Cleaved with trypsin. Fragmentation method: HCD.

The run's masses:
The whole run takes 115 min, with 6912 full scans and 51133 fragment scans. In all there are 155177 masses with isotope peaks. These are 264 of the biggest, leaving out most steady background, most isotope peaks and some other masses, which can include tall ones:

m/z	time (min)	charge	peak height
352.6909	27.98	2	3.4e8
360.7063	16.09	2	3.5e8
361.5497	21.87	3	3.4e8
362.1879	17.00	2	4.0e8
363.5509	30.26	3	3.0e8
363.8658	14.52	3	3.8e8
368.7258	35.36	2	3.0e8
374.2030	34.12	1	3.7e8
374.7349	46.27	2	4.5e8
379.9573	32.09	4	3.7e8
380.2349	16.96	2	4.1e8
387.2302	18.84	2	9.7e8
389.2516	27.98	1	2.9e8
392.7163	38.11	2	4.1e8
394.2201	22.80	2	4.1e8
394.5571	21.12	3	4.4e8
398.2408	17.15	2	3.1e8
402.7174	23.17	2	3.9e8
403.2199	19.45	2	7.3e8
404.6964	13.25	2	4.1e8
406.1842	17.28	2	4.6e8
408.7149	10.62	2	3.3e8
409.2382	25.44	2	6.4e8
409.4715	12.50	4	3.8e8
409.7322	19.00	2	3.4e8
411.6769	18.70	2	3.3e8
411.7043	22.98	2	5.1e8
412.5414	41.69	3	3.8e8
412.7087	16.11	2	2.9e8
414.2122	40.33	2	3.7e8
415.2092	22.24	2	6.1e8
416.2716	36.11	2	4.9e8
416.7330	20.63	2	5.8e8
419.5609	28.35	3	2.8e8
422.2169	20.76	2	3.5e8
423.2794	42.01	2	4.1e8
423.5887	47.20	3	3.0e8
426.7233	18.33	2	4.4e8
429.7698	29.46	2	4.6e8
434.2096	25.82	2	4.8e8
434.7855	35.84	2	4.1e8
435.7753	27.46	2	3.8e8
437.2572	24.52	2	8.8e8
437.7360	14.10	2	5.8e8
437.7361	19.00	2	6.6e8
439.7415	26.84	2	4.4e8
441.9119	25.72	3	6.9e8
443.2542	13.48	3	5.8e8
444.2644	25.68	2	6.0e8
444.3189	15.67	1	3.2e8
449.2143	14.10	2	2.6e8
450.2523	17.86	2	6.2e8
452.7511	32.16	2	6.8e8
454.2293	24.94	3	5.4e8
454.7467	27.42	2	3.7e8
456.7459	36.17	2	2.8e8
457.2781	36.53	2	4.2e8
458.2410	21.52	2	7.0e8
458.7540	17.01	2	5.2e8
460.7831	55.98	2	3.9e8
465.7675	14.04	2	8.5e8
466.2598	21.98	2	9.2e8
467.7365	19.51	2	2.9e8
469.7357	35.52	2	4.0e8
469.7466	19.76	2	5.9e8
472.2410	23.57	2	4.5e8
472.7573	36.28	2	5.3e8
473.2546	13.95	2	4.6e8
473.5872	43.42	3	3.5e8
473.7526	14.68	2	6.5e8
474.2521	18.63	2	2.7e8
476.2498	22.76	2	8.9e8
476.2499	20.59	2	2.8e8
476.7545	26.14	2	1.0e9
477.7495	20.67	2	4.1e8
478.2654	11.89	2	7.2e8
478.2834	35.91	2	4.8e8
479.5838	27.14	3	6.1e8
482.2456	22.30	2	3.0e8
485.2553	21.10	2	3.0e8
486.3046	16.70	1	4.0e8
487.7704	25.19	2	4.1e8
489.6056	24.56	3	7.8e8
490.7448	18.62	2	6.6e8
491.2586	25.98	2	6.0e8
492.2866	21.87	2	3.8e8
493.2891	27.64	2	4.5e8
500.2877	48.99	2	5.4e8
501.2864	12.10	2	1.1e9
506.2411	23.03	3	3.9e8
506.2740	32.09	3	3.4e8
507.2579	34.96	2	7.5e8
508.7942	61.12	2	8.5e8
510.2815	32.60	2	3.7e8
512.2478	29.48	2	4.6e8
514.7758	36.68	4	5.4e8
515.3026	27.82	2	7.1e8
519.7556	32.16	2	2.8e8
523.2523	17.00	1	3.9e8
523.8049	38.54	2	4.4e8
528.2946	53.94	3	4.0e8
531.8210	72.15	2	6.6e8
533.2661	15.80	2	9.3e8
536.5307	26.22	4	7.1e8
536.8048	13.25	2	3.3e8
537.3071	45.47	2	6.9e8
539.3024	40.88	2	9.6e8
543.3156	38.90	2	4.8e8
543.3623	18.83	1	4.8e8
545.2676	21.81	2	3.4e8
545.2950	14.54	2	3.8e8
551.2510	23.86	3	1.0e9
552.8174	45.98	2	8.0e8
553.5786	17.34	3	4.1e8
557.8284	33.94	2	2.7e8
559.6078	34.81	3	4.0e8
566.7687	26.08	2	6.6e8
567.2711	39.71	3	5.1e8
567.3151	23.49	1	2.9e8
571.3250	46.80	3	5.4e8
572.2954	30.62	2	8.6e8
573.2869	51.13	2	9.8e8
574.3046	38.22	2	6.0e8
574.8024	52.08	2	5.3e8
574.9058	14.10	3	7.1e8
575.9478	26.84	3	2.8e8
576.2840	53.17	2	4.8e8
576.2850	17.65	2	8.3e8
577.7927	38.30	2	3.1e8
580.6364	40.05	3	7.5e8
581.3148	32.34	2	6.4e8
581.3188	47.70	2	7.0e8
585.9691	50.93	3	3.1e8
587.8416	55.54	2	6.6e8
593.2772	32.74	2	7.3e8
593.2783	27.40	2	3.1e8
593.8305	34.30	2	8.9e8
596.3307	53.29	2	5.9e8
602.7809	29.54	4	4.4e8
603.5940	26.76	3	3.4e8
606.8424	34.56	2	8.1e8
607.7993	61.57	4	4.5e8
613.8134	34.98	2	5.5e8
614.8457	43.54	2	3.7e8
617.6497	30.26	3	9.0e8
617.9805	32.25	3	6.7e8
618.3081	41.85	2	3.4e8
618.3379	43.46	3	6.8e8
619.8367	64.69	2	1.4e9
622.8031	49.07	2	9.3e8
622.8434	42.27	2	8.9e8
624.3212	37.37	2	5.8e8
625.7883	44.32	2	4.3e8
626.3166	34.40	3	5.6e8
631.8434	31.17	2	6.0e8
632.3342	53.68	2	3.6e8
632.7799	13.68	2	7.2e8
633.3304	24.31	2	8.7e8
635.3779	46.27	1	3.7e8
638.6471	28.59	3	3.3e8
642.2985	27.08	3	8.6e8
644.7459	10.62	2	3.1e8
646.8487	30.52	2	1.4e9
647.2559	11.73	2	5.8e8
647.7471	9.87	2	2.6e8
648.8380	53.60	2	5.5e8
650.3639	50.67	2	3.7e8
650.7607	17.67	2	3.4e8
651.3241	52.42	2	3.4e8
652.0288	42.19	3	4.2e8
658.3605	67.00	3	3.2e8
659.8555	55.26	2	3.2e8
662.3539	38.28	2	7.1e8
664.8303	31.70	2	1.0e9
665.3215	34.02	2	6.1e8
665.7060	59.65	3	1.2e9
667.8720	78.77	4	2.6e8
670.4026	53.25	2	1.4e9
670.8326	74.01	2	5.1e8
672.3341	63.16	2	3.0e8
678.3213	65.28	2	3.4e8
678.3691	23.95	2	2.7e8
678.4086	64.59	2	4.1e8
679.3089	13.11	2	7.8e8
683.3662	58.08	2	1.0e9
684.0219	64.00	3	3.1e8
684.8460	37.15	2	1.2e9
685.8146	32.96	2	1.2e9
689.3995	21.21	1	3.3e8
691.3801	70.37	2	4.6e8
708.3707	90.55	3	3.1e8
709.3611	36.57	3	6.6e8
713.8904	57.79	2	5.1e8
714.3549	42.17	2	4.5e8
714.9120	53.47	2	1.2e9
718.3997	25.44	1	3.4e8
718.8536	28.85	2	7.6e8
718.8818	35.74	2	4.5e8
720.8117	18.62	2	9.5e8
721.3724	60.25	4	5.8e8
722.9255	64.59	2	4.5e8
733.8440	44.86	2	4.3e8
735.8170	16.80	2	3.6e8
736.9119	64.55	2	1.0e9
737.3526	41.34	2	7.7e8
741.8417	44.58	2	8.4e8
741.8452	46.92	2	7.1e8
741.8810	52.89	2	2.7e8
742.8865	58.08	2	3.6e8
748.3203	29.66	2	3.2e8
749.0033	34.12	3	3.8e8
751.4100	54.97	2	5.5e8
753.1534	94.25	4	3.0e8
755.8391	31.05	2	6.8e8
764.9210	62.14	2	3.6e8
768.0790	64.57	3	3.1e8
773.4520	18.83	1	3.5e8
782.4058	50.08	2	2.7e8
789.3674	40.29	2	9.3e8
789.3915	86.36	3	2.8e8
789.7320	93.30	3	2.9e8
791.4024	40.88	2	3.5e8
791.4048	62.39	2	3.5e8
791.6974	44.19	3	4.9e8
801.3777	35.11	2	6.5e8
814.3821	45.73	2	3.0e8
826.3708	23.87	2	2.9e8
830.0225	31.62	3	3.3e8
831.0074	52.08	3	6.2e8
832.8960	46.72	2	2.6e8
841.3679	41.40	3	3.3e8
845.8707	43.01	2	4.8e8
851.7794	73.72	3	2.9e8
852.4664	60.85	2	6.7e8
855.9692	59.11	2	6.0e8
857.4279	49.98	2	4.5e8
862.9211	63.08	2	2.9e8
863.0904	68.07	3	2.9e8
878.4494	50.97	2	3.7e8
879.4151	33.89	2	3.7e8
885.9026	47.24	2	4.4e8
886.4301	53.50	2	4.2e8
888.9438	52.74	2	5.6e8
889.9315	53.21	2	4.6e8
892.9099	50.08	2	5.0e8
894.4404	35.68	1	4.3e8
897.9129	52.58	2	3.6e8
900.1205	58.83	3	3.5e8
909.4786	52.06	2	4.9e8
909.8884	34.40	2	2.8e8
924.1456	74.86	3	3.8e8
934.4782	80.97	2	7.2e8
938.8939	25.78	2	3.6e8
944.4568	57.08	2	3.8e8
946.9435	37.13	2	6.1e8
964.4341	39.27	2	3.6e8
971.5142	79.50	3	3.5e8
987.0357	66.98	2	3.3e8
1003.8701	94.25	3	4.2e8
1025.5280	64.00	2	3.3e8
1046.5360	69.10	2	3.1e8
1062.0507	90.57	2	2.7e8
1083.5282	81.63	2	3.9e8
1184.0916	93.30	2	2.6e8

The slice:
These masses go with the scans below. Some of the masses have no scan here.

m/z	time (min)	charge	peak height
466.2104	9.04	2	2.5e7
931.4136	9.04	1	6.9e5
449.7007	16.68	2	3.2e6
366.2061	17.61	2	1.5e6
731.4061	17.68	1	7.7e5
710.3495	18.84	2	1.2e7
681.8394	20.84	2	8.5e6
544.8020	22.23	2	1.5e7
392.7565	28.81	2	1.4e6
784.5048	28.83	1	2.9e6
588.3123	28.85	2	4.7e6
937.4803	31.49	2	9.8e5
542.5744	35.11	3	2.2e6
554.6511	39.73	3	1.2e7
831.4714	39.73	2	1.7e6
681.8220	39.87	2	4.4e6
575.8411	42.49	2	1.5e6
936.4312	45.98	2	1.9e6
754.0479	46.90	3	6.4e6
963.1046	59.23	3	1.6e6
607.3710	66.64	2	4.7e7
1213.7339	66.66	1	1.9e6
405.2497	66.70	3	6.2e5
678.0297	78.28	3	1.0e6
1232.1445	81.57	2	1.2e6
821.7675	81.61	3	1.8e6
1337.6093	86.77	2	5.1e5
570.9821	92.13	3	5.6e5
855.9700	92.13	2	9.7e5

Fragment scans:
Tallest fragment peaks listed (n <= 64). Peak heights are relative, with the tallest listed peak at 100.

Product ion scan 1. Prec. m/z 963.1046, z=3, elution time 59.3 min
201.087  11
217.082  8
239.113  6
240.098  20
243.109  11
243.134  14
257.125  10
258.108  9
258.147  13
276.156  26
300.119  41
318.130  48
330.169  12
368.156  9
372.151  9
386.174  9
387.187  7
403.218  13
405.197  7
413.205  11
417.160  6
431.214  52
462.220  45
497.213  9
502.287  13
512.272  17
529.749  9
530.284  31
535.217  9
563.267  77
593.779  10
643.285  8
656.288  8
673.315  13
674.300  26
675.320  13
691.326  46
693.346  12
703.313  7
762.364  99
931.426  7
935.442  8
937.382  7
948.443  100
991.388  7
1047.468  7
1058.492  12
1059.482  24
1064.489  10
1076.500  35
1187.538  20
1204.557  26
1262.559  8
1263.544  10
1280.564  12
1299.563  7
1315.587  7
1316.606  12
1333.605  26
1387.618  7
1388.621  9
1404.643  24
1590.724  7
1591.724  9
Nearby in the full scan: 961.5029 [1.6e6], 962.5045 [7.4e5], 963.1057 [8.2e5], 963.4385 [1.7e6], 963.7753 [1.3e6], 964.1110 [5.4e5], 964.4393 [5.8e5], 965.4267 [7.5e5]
Possible peptides: unidentified

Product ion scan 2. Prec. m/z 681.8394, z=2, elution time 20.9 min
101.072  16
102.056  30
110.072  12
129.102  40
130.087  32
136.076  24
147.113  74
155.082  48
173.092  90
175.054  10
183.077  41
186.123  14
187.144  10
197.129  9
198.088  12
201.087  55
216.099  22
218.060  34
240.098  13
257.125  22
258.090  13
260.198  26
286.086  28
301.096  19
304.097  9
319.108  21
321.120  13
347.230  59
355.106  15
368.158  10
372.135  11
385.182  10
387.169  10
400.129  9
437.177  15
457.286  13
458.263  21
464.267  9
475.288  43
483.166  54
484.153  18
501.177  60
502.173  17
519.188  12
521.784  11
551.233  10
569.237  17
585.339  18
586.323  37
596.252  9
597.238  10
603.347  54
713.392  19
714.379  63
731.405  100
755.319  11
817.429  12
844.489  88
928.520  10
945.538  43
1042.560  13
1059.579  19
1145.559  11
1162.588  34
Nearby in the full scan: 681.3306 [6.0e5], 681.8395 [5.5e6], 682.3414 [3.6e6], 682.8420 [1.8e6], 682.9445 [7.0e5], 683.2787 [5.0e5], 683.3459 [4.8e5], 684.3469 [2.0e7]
Possible peptides:
#1 EACNTLQQQSLK: very high, 99%
Labelled peaks:
101.072: Q immonium
102.056: a1
129.102: y1-H2O
130.087: y1-NH3
147.113: y1
173.092: a2
175.054: int. AC
183.077: b2-H2O
198.088: int. NT-H2O
201.087: b2
216.099: int. NT
218.060: int. CN
257.125: int. QQ
260.198: y2
286.086: b3-H2O
301.096: int. CNT-H2O
304.097: b3
319.108: int. CNT
347.230: y3
385.182: int. QQQ
400.129: b4-H2O
458.263: y4-NH3
464.267: y8-H2O^2+
475.288: y4
501.177: b5-H2O
519.188: b5
521.784: y9-NH3^2+
585.339: y5-H2O
586.323: y5-NH3
603.347: y5
713.392: y6-H2O
714.379: y6-NH3
731.405: y6
844.489: y7
928.520: y8-NH3
945.538: y8
1042.560: y9-NH3
1059.579: y9
1145.559: y10-NH3
1162.588: y10

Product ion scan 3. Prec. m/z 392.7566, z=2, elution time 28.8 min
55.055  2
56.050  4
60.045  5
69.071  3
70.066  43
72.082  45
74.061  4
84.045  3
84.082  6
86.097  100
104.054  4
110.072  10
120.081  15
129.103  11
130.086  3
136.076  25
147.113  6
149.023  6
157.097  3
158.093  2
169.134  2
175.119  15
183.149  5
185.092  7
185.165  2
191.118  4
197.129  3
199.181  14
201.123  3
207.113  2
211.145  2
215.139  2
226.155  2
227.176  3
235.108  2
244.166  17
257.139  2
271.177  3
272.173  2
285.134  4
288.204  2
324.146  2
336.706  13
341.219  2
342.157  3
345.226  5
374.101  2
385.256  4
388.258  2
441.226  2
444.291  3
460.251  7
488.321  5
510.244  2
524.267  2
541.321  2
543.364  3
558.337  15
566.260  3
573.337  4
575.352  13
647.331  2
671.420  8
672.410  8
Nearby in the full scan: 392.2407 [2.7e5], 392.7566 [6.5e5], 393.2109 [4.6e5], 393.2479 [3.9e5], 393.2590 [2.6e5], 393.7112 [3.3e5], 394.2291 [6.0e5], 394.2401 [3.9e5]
Possible peptides:
#1 ILNGVIR: high, 95%
Labelled peaks:
72.082: V immonium
86.097: L/I immonium
129.103: int. GV-CO
157.097: int. GV
158.093: y1-NH3
175.119: y1
199.181: a2
227.176: b2
271.177: y2-NH3
288.204: y2
341.219: b3
444.291: y4
558.337: y5
671.420: y6

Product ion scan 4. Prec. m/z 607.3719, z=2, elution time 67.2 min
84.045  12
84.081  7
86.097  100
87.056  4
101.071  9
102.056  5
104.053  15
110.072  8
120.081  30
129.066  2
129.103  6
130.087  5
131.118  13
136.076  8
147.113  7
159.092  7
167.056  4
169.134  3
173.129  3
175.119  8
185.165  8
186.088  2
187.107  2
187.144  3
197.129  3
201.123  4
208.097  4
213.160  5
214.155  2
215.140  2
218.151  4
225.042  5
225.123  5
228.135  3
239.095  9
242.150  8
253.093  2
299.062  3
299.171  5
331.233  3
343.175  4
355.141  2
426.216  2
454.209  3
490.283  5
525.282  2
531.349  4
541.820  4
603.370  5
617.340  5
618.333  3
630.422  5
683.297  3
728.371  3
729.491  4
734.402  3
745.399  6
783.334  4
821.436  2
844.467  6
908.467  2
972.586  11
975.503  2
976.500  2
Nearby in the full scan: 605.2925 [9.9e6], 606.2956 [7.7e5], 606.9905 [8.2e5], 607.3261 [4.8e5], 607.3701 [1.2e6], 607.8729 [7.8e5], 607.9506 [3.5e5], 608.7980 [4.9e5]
Possible peptides:
#1 IQGWVVSLLAK: very high, 99%
Labelled peaks:
84.045: Q-NH3 immonium
84.081: K-NH3 immonium
86.097: L/I immonium
101.071: Q immonium
129.103: y1-H2O
130.087: y1-NH3
147.113: y1
159.092: W immonium
186.088: int. QG
187.107: int. VS
201.123: y2-NH3
214.155: a2
218.151: y2
225.123: b2-NH3
242.150: b2
299.171: b3
331.233: y3
343.175: int. GWV
531.349: y5
541.820: y10-H2O^2+
630.422: y6
729.491: y7
972.586: y9
Probably co-isolated: DHNTVTDMSSMIALMR (3+, m/z 607.95): y1 175.119, b2 253.093, y4 490.283, y5 603.370, y6 734.402, y7 821.436, y8 908.467

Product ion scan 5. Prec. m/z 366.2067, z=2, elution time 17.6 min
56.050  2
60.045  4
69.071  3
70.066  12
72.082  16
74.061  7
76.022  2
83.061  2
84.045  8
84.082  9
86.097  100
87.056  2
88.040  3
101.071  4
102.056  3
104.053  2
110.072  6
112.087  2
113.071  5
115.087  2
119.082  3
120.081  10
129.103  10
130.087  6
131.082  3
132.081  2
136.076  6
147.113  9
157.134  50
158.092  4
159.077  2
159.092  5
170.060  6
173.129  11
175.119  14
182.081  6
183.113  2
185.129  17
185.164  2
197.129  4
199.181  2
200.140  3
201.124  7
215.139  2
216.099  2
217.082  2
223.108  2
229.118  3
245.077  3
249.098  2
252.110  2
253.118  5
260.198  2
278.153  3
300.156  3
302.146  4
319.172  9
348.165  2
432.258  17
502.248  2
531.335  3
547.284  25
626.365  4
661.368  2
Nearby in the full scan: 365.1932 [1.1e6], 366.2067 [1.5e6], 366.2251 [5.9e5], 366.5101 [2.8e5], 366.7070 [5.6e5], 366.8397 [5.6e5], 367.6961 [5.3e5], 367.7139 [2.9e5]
Possible peptides:
#1 ALDIGSR: high, 90%
Labelled peaks:
60.045: S immonium
86.097: L/I immonium
88.040: D immonium
112.087: R-NH3 immonium
157.134: a2
158.092: y1-NH3
175.119: y1
185.129: b2
201.124: int. LD-CO
229.118: int. LD
300.156: b3
302.146: y3-NH3
319.172: y3
432.258: y4
547.284: y5

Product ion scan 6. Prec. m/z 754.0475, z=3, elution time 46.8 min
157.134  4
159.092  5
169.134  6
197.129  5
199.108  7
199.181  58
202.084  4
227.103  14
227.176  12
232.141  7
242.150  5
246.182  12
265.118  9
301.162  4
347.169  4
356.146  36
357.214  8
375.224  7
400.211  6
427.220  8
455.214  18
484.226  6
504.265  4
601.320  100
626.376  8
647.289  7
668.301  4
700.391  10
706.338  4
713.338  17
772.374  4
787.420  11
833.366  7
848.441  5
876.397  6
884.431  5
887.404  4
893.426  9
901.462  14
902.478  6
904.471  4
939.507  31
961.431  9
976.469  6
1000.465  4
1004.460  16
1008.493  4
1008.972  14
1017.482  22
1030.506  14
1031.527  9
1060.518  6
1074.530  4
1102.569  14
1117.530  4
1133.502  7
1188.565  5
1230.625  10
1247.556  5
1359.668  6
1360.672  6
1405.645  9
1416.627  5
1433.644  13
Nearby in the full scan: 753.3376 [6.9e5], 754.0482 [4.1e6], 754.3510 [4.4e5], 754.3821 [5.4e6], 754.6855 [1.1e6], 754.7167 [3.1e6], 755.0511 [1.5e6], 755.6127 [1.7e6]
Possible peptides:
#1 LIGWRPTDYQENSVPEEVK: very high, 99%
Labelled peaks:
159.092: W immonium
169.134: int. VP-CO
197.129: int. VP
199.108: int. PT
199.181: a2
202.084: int. NS
227.103: int. PE
227.176: b2
246.182: y2
301.162: y5^2+
356.146: int. PEE
357.214: y3-H2O
375.224: y3
400.211: int. GWR
455.214: int. VPEE
504.265: y4
601.320: y5
626.376: b5
700.391: y6
787.420: y7
884.431: y8-NH3
901.462: y8
939.507: b8
1008.972: y17-NH3^2+
1017.482: y17^2+
1030.506: y9
1102.569: b9
1230.625: b10
1359.668: b11
1360.672: b11 isotope

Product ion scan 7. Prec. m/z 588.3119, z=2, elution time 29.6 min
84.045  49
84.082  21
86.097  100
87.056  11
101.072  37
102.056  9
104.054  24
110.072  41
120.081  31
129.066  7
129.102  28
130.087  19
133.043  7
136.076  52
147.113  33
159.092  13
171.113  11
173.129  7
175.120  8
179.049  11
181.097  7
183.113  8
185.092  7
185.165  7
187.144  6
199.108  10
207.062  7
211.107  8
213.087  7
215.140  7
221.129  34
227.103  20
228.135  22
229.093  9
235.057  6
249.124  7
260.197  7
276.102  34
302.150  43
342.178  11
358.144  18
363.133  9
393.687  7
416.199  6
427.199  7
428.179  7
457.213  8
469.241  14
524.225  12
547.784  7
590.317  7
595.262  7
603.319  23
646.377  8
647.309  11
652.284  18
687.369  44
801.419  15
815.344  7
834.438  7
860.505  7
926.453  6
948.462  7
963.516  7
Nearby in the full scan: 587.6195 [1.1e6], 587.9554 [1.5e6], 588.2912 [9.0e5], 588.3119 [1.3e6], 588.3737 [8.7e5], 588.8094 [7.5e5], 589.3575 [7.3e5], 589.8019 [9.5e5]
Possible peptides:
#1 INNFPSENLK: high, 90%
Labelled peaks:
84.045: E-H2O immonium
84.082: K-NH3 immonium
86.097: L/I immonium
87.056: N immonium
102.056: E immonium
120.081: F immonium
129.102: y1-H2O
130.087: y1-NH3
147.113: y1
211.107: b2-NH3
228.135: b2
260.197: y2
342.178: b3
428.179: int. PSEN
590.317: y5
687.369: y6
834.438: y7

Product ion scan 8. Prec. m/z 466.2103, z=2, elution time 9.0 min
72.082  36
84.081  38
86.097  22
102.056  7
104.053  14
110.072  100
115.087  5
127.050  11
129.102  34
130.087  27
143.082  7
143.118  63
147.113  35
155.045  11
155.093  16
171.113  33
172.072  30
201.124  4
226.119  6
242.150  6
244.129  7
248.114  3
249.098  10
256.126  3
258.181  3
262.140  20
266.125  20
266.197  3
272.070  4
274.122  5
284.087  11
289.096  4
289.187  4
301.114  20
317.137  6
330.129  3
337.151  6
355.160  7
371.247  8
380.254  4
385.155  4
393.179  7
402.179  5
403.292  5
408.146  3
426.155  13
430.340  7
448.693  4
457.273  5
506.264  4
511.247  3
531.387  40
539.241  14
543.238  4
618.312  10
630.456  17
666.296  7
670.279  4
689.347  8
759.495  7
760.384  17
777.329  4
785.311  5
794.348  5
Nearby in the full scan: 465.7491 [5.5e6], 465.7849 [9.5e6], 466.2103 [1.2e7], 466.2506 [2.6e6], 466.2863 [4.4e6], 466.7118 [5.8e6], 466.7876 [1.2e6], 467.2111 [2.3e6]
Possible peptides:
#1 HQC(cam)LMDK: very high, 99%
Labelled peaks:
84.081: K-NH3 immonium
86.097: L/I immonium
104.053: M immonium
110.072: H immonium
129.102: y1-H2O
130.087: y1-NH3
147.113: y1
244.129: y2-H2O
248.114: b2-H2O
249.098: b2-NH3
262.140: y2
266.125: b2
393.179: y3
402.179: int. QC(cam)L
408.146: b3-H2O
426.155: b3
506.264: y4
511.247: a4
539.241: b4
666.296: y5
670.279: b5
777.329: y6-NH3
785.311: b6
794.348: y6

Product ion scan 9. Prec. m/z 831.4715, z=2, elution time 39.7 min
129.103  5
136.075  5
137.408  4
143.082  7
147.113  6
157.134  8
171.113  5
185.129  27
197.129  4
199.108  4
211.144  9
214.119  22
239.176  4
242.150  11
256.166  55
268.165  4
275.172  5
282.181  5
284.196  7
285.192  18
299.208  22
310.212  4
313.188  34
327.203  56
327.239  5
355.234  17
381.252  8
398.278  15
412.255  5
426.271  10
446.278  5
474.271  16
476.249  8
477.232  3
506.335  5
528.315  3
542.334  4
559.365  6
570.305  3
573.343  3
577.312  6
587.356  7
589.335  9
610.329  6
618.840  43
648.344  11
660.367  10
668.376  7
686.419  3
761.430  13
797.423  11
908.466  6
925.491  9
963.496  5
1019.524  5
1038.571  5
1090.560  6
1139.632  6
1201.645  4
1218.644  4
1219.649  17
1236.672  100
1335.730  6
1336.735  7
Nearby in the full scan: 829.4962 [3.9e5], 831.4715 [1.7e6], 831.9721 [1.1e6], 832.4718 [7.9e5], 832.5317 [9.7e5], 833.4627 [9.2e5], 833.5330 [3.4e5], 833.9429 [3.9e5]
Possible peptides:
#1 IAAAVPTIQHALSNGAK: very high, 99%
Labelled peaks:
129.103: y1-H2O
143.082: int. AA
147.113: y1
157.134: a2
171.113: int. AV
185.129: b2
197.129: int. VP
199.108: int. PT
214.119: int. AAA
242.150: int. IQ
256.166: b3
268.165: int. AVP
275.172: y3
299.208: a4
313.188: int. AAAV
327.203: b4
398.278: a5
426.271: b5
476.249: y5
570.305: y11^2+
577.312: int. PTIQH
589.335: y6
610.329: y12-NH3^2+
618.840: y12^2+
648.344: int. PTIQHA
660.367: y7
668.376: y13^2+
797.423: y8
908.466: y9-NH3
925.491: y9
1038.571: y10
1139.632: y11
1218.644: y12-H2O
1219.649: y12-NH3
1236.672: y12
1335.730: y13
1336.735: y13 isotope

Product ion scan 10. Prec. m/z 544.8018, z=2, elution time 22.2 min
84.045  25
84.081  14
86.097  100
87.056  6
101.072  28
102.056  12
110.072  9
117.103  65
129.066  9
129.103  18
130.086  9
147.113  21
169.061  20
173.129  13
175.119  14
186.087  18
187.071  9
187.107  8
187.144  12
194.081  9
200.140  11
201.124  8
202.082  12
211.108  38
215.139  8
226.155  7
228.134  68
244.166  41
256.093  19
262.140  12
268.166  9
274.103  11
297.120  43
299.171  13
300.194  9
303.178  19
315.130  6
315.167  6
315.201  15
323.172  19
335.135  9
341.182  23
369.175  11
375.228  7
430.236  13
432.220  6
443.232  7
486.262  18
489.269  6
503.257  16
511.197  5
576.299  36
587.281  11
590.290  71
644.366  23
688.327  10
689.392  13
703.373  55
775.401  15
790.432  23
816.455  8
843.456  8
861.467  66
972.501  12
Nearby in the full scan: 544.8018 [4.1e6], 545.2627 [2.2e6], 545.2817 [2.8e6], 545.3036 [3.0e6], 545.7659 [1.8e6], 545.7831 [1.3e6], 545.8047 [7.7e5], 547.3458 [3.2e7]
Possible peptides:
#1 VQATISNLDK: very high, 99%
Labelled peaks:
84.045: Q-NH3 immonium
84.081: K-NH3 immonium
86.097: L/I immonium
87.056: N immonium
101.072: Q immonium
129.103: y1-H2O
130.086: y1-NH3
147.113: y1
200.140: a2
211.108: b2-NH3
228.134: b2
262.140: y2
299.171: b3
315.167: int. ISN
375.228: y3
486.262: y9-H2O^2+
489.269: y4
576.299: y5
689.392: y6
790.432: y7
843.456: y8-H2O
861.467: y8
972.501: y9-NH3
Probably co-isolated: EGQMTIDAPK (2+, m/z 545.27): b2 187.071, y2 244.166, b3 315.130, y3 315.201, y6 644.366, y7 775.401

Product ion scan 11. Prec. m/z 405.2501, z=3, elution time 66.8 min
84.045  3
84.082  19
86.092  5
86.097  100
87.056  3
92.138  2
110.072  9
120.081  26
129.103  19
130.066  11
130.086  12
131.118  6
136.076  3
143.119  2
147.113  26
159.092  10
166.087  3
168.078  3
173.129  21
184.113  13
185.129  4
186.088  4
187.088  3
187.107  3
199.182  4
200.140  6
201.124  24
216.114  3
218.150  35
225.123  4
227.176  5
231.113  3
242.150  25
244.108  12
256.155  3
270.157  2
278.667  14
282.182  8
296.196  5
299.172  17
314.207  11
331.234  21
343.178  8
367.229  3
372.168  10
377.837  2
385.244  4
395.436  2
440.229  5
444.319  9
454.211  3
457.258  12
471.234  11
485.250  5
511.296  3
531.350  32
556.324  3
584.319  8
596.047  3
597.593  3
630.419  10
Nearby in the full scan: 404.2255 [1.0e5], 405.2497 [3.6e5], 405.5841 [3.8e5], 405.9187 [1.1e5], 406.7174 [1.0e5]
Same neutral mass as scan 4, in a different charge state and at about the same time. The peaks in common include that scan's b2, b3, y1, y2, y3, y5 and y6.
Possible peptides:
#1 IQGWVVSLLAK: very high, 99%
Labelled peaks:
84.045: Q-NH3 immonium
84.082: K-NH3 immonium
86.097: L/I immonium
129.103: y1-H2O
130.086: y1-NH3
147.113: y1
159.092: W immonium
185.129: int. LA
186.088: int. QG
187.107: int. VS
199.182: int. LL-CO
200.140: y2-H2O
201.124: y2-NH3
216.114: int. GW-CO
218.150: y2
225.123: b2-NH3
227.176: int. LL
242.150: b2
244.108: int. GW
299.172: b3
314.207: y3-NH3
331.234: y3
343.178: int. GWV
372.168: int. QGW
385.244: int. SLLA
444.319: y4
457.258: a4
471.234: int. QGWV
485.250: b4
531.350: y5
556.324: a5
584.319: b5
630.419: y6

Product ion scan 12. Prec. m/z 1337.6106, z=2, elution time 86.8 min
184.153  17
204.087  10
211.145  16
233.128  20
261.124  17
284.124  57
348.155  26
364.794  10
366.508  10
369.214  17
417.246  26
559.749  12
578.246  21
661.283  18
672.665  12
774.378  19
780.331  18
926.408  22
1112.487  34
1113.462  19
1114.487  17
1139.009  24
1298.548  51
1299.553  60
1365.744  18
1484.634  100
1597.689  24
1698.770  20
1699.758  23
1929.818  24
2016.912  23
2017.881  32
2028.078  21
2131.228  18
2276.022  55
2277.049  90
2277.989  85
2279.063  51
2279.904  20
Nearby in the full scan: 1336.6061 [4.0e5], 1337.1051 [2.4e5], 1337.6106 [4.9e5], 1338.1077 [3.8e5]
Possible peptides:
#1 GEPIPYSTETIWGEWFSC(cam)DIER as its M+2 isotope: high, 90%
Labelled peaks:
284.124: b3
348.155: int. PYS
417.246: y3
578.246: int. PYSTE
926.408: y7
1112.487: y8
1298.548: y10
1299.553: y10 isotope
1484.634: y11
1698.770: y13
2276.022: y18

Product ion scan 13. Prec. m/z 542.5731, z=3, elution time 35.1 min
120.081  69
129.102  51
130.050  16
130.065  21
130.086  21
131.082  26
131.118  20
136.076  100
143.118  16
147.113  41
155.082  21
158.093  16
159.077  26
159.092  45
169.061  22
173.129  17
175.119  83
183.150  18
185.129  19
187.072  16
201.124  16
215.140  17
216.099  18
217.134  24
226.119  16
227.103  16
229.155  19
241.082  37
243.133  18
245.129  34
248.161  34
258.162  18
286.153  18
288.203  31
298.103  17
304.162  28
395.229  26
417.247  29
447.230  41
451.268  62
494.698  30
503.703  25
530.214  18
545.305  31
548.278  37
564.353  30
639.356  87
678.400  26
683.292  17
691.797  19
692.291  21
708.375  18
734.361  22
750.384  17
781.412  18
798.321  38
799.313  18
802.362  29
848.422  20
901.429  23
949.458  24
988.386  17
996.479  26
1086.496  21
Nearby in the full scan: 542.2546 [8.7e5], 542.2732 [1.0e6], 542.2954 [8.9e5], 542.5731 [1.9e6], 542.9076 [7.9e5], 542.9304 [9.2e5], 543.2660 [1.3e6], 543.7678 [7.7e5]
Possible peptides: not identified

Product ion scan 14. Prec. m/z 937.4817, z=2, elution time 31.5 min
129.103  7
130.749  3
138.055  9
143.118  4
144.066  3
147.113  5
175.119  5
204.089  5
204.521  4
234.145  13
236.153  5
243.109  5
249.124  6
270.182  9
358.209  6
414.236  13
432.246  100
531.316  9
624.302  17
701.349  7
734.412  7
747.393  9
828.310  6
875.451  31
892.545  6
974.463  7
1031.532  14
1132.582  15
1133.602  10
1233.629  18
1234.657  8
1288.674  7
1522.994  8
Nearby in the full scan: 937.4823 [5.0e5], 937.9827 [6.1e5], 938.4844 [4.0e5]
Possible peptides:
#1 VGLENQTTGVGASEVPTSK: very high, 99%
Labelled peaks:
129.103: a2
147.113: y1
234.145: y2
243.109: int. NQ
270.182: b3
414.236: y4-H2O
432.246: y4
531.316: y5
624.302: b6-NH3
747.393: y7
875.451: y9
1031.532: y11
1132.582: y12
1233.629: y13

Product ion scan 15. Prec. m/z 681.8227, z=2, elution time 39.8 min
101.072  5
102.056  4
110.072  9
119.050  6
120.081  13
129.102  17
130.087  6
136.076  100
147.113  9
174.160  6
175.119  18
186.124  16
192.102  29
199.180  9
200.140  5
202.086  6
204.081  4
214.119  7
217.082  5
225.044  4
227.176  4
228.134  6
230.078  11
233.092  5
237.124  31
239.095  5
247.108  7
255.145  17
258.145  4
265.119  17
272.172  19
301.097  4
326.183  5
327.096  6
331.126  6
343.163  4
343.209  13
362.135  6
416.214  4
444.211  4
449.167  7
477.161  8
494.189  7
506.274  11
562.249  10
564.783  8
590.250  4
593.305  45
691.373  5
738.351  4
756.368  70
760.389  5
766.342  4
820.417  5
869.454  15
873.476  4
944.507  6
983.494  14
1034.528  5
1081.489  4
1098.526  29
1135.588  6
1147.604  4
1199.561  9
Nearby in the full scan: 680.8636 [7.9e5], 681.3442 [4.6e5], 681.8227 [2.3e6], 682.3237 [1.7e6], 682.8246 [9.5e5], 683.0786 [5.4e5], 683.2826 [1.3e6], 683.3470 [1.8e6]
Possible peptides:
#1 YTDNLYSYAPR: very high, 99%
Labelled peaks:
136.076: Y immonium
175.119: y1
200.140: int. NL-CO
217.082: int. TD
228.134: int. NL
230.078: int. DN
237.124: a2
247.108: b2-H2O
255.145: y2-NH3
265.119: b2
272.172: y2
326.183: y3-NH3
331.126: int. TDN
343.163: int. DNL
343.209: y3
362.135: b3-H2O
444.211: int. TDNL
477.161: b4-NH3
494.189: b4
506.274: y4
590.250: b5-NH3
593.305: y5
756.368: y6
869.454: y7
983.494: y8
1081.489: y9-NH3
1098.526: y9
1199.561: y10

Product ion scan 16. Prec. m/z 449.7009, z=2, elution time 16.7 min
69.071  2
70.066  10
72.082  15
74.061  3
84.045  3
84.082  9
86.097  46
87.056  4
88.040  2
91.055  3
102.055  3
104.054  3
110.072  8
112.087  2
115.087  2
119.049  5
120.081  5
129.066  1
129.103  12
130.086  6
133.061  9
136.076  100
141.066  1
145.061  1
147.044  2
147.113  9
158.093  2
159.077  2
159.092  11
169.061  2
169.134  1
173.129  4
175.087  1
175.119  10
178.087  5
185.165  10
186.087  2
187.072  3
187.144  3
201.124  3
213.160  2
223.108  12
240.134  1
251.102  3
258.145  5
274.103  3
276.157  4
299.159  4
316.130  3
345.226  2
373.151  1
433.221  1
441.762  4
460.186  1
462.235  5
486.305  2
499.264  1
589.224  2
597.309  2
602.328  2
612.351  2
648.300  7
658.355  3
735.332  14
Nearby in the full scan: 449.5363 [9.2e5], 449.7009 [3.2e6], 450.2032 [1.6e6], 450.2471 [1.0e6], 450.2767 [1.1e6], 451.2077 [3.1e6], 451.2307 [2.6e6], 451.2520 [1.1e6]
Possible peptides:
#1 YSGEWEK: very high, 98%
Labelled peaks:
84.045: E-H2O immonium
84.082: K-NH3 immonium
102.055: E immonium
129.103: y1-H2O
130.086: y1-NH3
136.076: Y immonium
145.061: int. SG
147.113: y1
159.077: int. GE-CO
159.092: W immonium
169.061: int. GE-H2O
187.072: int. GE
223.108: a2
251.102: b2
258.145: y2-H2O
274.103: int. SGE
276.157: y2
316.130: int. EW
373.151: int. GEW
460.186: int. SGEW
462.235: y3
648.300: y5
735.332: y6

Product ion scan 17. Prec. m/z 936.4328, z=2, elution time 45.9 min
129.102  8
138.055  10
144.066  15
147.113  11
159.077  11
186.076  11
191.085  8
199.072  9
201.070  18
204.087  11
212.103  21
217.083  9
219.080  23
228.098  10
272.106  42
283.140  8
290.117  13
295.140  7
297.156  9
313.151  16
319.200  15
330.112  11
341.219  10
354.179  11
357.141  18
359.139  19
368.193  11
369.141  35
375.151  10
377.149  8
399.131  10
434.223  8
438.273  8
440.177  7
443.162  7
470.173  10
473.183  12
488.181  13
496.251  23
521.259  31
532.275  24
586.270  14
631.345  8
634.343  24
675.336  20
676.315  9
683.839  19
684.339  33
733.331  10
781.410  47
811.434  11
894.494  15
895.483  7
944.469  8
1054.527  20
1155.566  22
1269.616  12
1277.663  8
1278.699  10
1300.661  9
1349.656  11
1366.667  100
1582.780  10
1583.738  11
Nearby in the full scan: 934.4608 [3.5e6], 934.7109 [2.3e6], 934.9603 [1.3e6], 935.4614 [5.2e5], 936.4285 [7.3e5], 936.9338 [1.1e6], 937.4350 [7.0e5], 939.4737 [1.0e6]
Possible peptides:
#1 MSASEPNTC(cam)IFLSDTAK: very high, 99%
Labelled peaks:
129.102: y1-H2O
147.113: y1
159.077: int. SA
191.085: a2
199.072: int. SE-H2O
201.070: b2-H2O
212.103: int. PN
217.083: int. SE
219.080: b2
272.106: b3-H2O
290.117: b3
295.140: int. PNT-H2O
313.151: int. PNT
319.200: y3
359.139: b4-H2O
375.151: int. SASE
377.149: b4
434.223: y4
473.183: int. PNTC(cam)
488.181: b5-H2O
521.259: y5
586.270: int. PNTC(cam)I
634.343: y6
683.839: y12^2+
733.331: int. PNTC(cam)IF
781.410: y7
894.494: y8
1054.527: y9
1155.566: y10
1269.616: y11
1366.667: y12

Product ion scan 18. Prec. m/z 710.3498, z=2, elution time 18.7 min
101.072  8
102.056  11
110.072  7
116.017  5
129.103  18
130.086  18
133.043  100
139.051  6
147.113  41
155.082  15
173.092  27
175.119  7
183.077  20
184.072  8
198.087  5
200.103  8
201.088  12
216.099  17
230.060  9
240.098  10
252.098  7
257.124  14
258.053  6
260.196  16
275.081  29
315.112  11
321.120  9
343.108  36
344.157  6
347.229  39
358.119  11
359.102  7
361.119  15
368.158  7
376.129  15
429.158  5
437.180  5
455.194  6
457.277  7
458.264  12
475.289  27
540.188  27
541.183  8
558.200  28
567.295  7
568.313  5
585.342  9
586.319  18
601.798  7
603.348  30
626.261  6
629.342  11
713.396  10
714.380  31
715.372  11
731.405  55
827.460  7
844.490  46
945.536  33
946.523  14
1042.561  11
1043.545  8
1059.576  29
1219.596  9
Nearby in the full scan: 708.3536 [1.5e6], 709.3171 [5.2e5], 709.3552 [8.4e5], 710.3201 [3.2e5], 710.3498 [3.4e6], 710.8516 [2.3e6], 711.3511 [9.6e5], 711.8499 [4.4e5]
Compared with scan 2, the neutral mass is about 57.02 Da heavier. Recurring here: scan 2's y2, y3, y4, y5, y6, y7, y8 and y9. Moved by the same mass: scan 2's b3 to 361.119.
Possible peptides:
#1 EAC(cam)NTLQQQSLK: very high, 99%
Labelled peaks:
101.072: Q immonium
102.056: a1
129.103: y1-H2O
130.086: y1-NH3
133.043: C(cam) immonium
147.113: y1
173.092: a2
183.077: b2-H2O
198.087: int. NT-H2O
201.088: b2
216.099: int. NT
257.124: int. QQ
260.196: y2
275.081: int. C(cam)N
343.108: b3-H2O
344.157: int. QQS
347.229: y3
358.119: int. C(cam)NT-H2O
361.119: b3
376.129: int. C(cam)NT
457.277: y4-H2O
458.264: y4-NH3
475.289: y4
558.200: b5-H2O
585.342: y5-H2O
586.319: y5-NH3
601.798: y10-NH3^2+
603.348: y5
713.396: y6-H2O
714.380: y6-NH3
731.405: y6
827.460: y7-NH3
844.490: y7
945.536: y8
1042.561: y9-NH3
1059.576: y9

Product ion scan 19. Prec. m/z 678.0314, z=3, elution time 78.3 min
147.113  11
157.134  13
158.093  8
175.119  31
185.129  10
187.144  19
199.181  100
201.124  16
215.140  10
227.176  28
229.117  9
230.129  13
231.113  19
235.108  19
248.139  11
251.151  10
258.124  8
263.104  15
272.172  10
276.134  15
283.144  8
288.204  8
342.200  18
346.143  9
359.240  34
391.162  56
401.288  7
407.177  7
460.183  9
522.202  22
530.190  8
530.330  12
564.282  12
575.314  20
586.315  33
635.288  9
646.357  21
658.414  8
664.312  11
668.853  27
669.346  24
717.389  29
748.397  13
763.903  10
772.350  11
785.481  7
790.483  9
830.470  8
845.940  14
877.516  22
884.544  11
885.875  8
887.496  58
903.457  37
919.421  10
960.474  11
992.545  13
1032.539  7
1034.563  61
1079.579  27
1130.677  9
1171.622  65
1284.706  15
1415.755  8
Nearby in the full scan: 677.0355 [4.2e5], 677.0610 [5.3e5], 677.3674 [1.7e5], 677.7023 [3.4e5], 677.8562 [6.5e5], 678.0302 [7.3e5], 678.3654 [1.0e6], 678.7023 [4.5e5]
Possible peptides:
#1 LIDFQMIHFGLAATDLAR: very high, 99%
Labelled peaks:
157.134: int. LA-CO
158.093: y1-NH3
175.119: y1
185.129: int. LA
199.181: a2
201.124: int. ID-CO
227.176: b2
229.117: int. ID
235.108: int. DF-CO
248.139: int. FQ-CO
251.151: int. IH
263.104: int. DF
276.134: int. FQ
342.200: b3
359.240: y3
391.162: int. DFQ
407.177: int. FQM
522.202: int. DFQM
575.314: y5
586.315: y11^2+
646.357: y6
717.389: y7
830.470: y8
845.940: y15^2+
887.496: y9
903.457: y16^2+
1034.563: y10
1171.622: y11
1284.706: y12
1415.755: y13

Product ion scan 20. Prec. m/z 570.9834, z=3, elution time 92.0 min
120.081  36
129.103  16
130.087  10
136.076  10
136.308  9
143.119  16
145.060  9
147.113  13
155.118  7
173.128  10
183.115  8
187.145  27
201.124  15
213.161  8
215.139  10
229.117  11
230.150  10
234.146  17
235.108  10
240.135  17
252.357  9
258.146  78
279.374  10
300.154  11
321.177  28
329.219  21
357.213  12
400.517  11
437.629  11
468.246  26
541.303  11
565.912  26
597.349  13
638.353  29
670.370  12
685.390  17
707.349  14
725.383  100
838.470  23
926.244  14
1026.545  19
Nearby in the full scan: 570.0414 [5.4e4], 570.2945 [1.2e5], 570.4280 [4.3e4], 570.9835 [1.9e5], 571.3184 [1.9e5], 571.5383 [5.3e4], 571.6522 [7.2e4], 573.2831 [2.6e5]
Possible peptides:
#1 SGLVGSIASTISGLFSSK: very high, 99%
Labelled peaks:
120.081: F immonium
129.103: y1-H2O
130.087: y1-NH3
145.060: b2
147.113: y1
173.128: int. SI-CO
183.115: int. SI-H2O
187.145: int. TI-CO
201.124: int. SI
213.161: int. LV
215.139: int. TI
230.150: a3
234.146: y2
235.108: int. FS
240.135: b3-H2O
258.146: b3
321.177: y3
329.219: a4
357.213: b4
468.246: y4
638.353: y6
685.390: b8
725.383: y7
838.470: y8
1026.545: y10

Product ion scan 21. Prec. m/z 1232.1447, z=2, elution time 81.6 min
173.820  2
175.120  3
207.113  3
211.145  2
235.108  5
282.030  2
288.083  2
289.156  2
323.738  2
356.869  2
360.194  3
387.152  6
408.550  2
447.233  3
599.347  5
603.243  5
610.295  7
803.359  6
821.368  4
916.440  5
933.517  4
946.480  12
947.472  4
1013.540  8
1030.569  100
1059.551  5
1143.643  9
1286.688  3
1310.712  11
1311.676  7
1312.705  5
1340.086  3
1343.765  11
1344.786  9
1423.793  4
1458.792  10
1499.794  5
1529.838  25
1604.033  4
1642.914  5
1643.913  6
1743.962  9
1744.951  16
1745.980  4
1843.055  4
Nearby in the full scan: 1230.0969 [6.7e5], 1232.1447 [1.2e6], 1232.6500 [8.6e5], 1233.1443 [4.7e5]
Possible peptides:
#1 YAVGDDVTIADLSIPPLIYSANR: very high, 99%
Labelled peaks:
175.120: y1
207.113: a2
211.145: int. IP
235.108: b2
288.083: int. GDD
360.194: y3
387.152: int. VGDD
447.233: y4
603.243: b6-H2O
610.295: y5
803.359: b8-H2O
821.368: b8
916.440: b9-H2O
933.517: y8
1013.540: y9-NH3
1030.569: y9
1143.643: y10
1343.765: y12
1458.792: y13
1529.838: y14
1642.914: y15
1643.913: y15 isotope
1743.962: y16
1744.951: y16 isotope
1843.055: y17

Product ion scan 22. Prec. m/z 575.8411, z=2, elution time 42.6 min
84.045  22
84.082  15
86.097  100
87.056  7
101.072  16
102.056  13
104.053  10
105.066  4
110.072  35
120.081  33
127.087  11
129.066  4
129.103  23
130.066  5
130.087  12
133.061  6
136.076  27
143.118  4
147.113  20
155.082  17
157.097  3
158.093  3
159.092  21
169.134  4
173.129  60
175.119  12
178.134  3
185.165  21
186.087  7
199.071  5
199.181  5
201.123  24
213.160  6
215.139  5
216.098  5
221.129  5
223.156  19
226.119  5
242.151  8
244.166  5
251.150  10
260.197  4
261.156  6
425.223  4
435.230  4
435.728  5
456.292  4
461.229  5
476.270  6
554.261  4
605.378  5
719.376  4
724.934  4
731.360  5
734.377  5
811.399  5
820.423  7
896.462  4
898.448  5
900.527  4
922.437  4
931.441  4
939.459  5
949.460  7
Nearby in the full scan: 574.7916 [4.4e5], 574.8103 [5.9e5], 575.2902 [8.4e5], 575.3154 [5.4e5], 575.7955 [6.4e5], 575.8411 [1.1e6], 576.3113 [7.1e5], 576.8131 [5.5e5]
Possible peptides:
#1 HILQLWVNK: very high, 99%
Labelled peaks:
84.045: Q-NH3 immonium
84.082: K-NH3 immonium
86.097: L/I immonium
87.056: N immonium
101.072: Q immonium
110.072: H immonium
129.103: y1-H2O
130.087: y1-NH3
147.113: y1
159.092: W immonium
223.156: a2
251.150: b2
261.156: y2
605.378: b5
900.527: y7
Probably co-isolated: SIETGWDTLK (2+, m/z 575.29): b2 201.123, y2 260.197, y4 476.270, y6 719.376, y7 820.423, y8 949.460

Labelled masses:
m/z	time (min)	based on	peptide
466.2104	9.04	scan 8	HQC(cam)LMDK
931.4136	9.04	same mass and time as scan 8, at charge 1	HQC(cam)LMDK
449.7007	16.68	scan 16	YSGEWEK
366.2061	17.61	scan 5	ALDIGSR
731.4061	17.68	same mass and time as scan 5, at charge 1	ALDIGSR
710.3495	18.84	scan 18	EAC(cam)NTLQQQSLK
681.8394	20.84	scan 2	EACNTLQQQSLK
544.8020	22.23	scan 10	VQATISNLDK
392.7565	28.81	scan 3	ILNGVIR
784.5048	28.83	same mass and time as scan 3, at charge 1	ILNGVIR
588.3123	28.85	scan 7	INNFPSENLK
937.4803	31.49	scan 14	VGLENQTTGVGASEVPTSK
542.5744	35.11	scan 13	unknown
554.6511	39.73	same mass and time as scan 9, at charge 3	IAAAVPTIQHALSNGAK
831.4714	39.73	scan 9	IAAAVPTIQHALSNGAK
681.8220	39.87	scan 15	YTDNLYSYAPR
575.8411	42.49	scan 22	HILQLWVNK
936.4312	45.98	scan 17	MSASEPNTC(cam)IFLSDTAK
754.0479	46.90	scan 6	LIGWRPTDYQENSVPEEVK
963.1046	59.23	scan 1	unknown
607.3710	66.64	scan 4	IQGWVVSLLAK
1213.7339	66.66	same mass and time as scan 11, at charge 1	IQGWVVSLLAK
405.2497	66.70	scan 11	IQGWVVSLLAK
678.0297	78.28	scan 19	LIDFQMIHFGLAATDLAR
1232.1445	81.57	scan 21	YAVGDDVTIADLSIPPLIYSANR
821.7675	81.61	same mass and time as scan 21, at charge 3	YAVGDDVTIADLSIPPLIYSANR
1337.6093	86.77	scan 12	GEPIPYSTETIWGEWFSC(cam)DIER as its M+2 isotope
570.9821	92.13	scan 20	SGLVGSIASTISGLFSSK
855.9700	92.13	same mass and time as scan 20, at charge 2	SGLVGSIASTISGLFSSK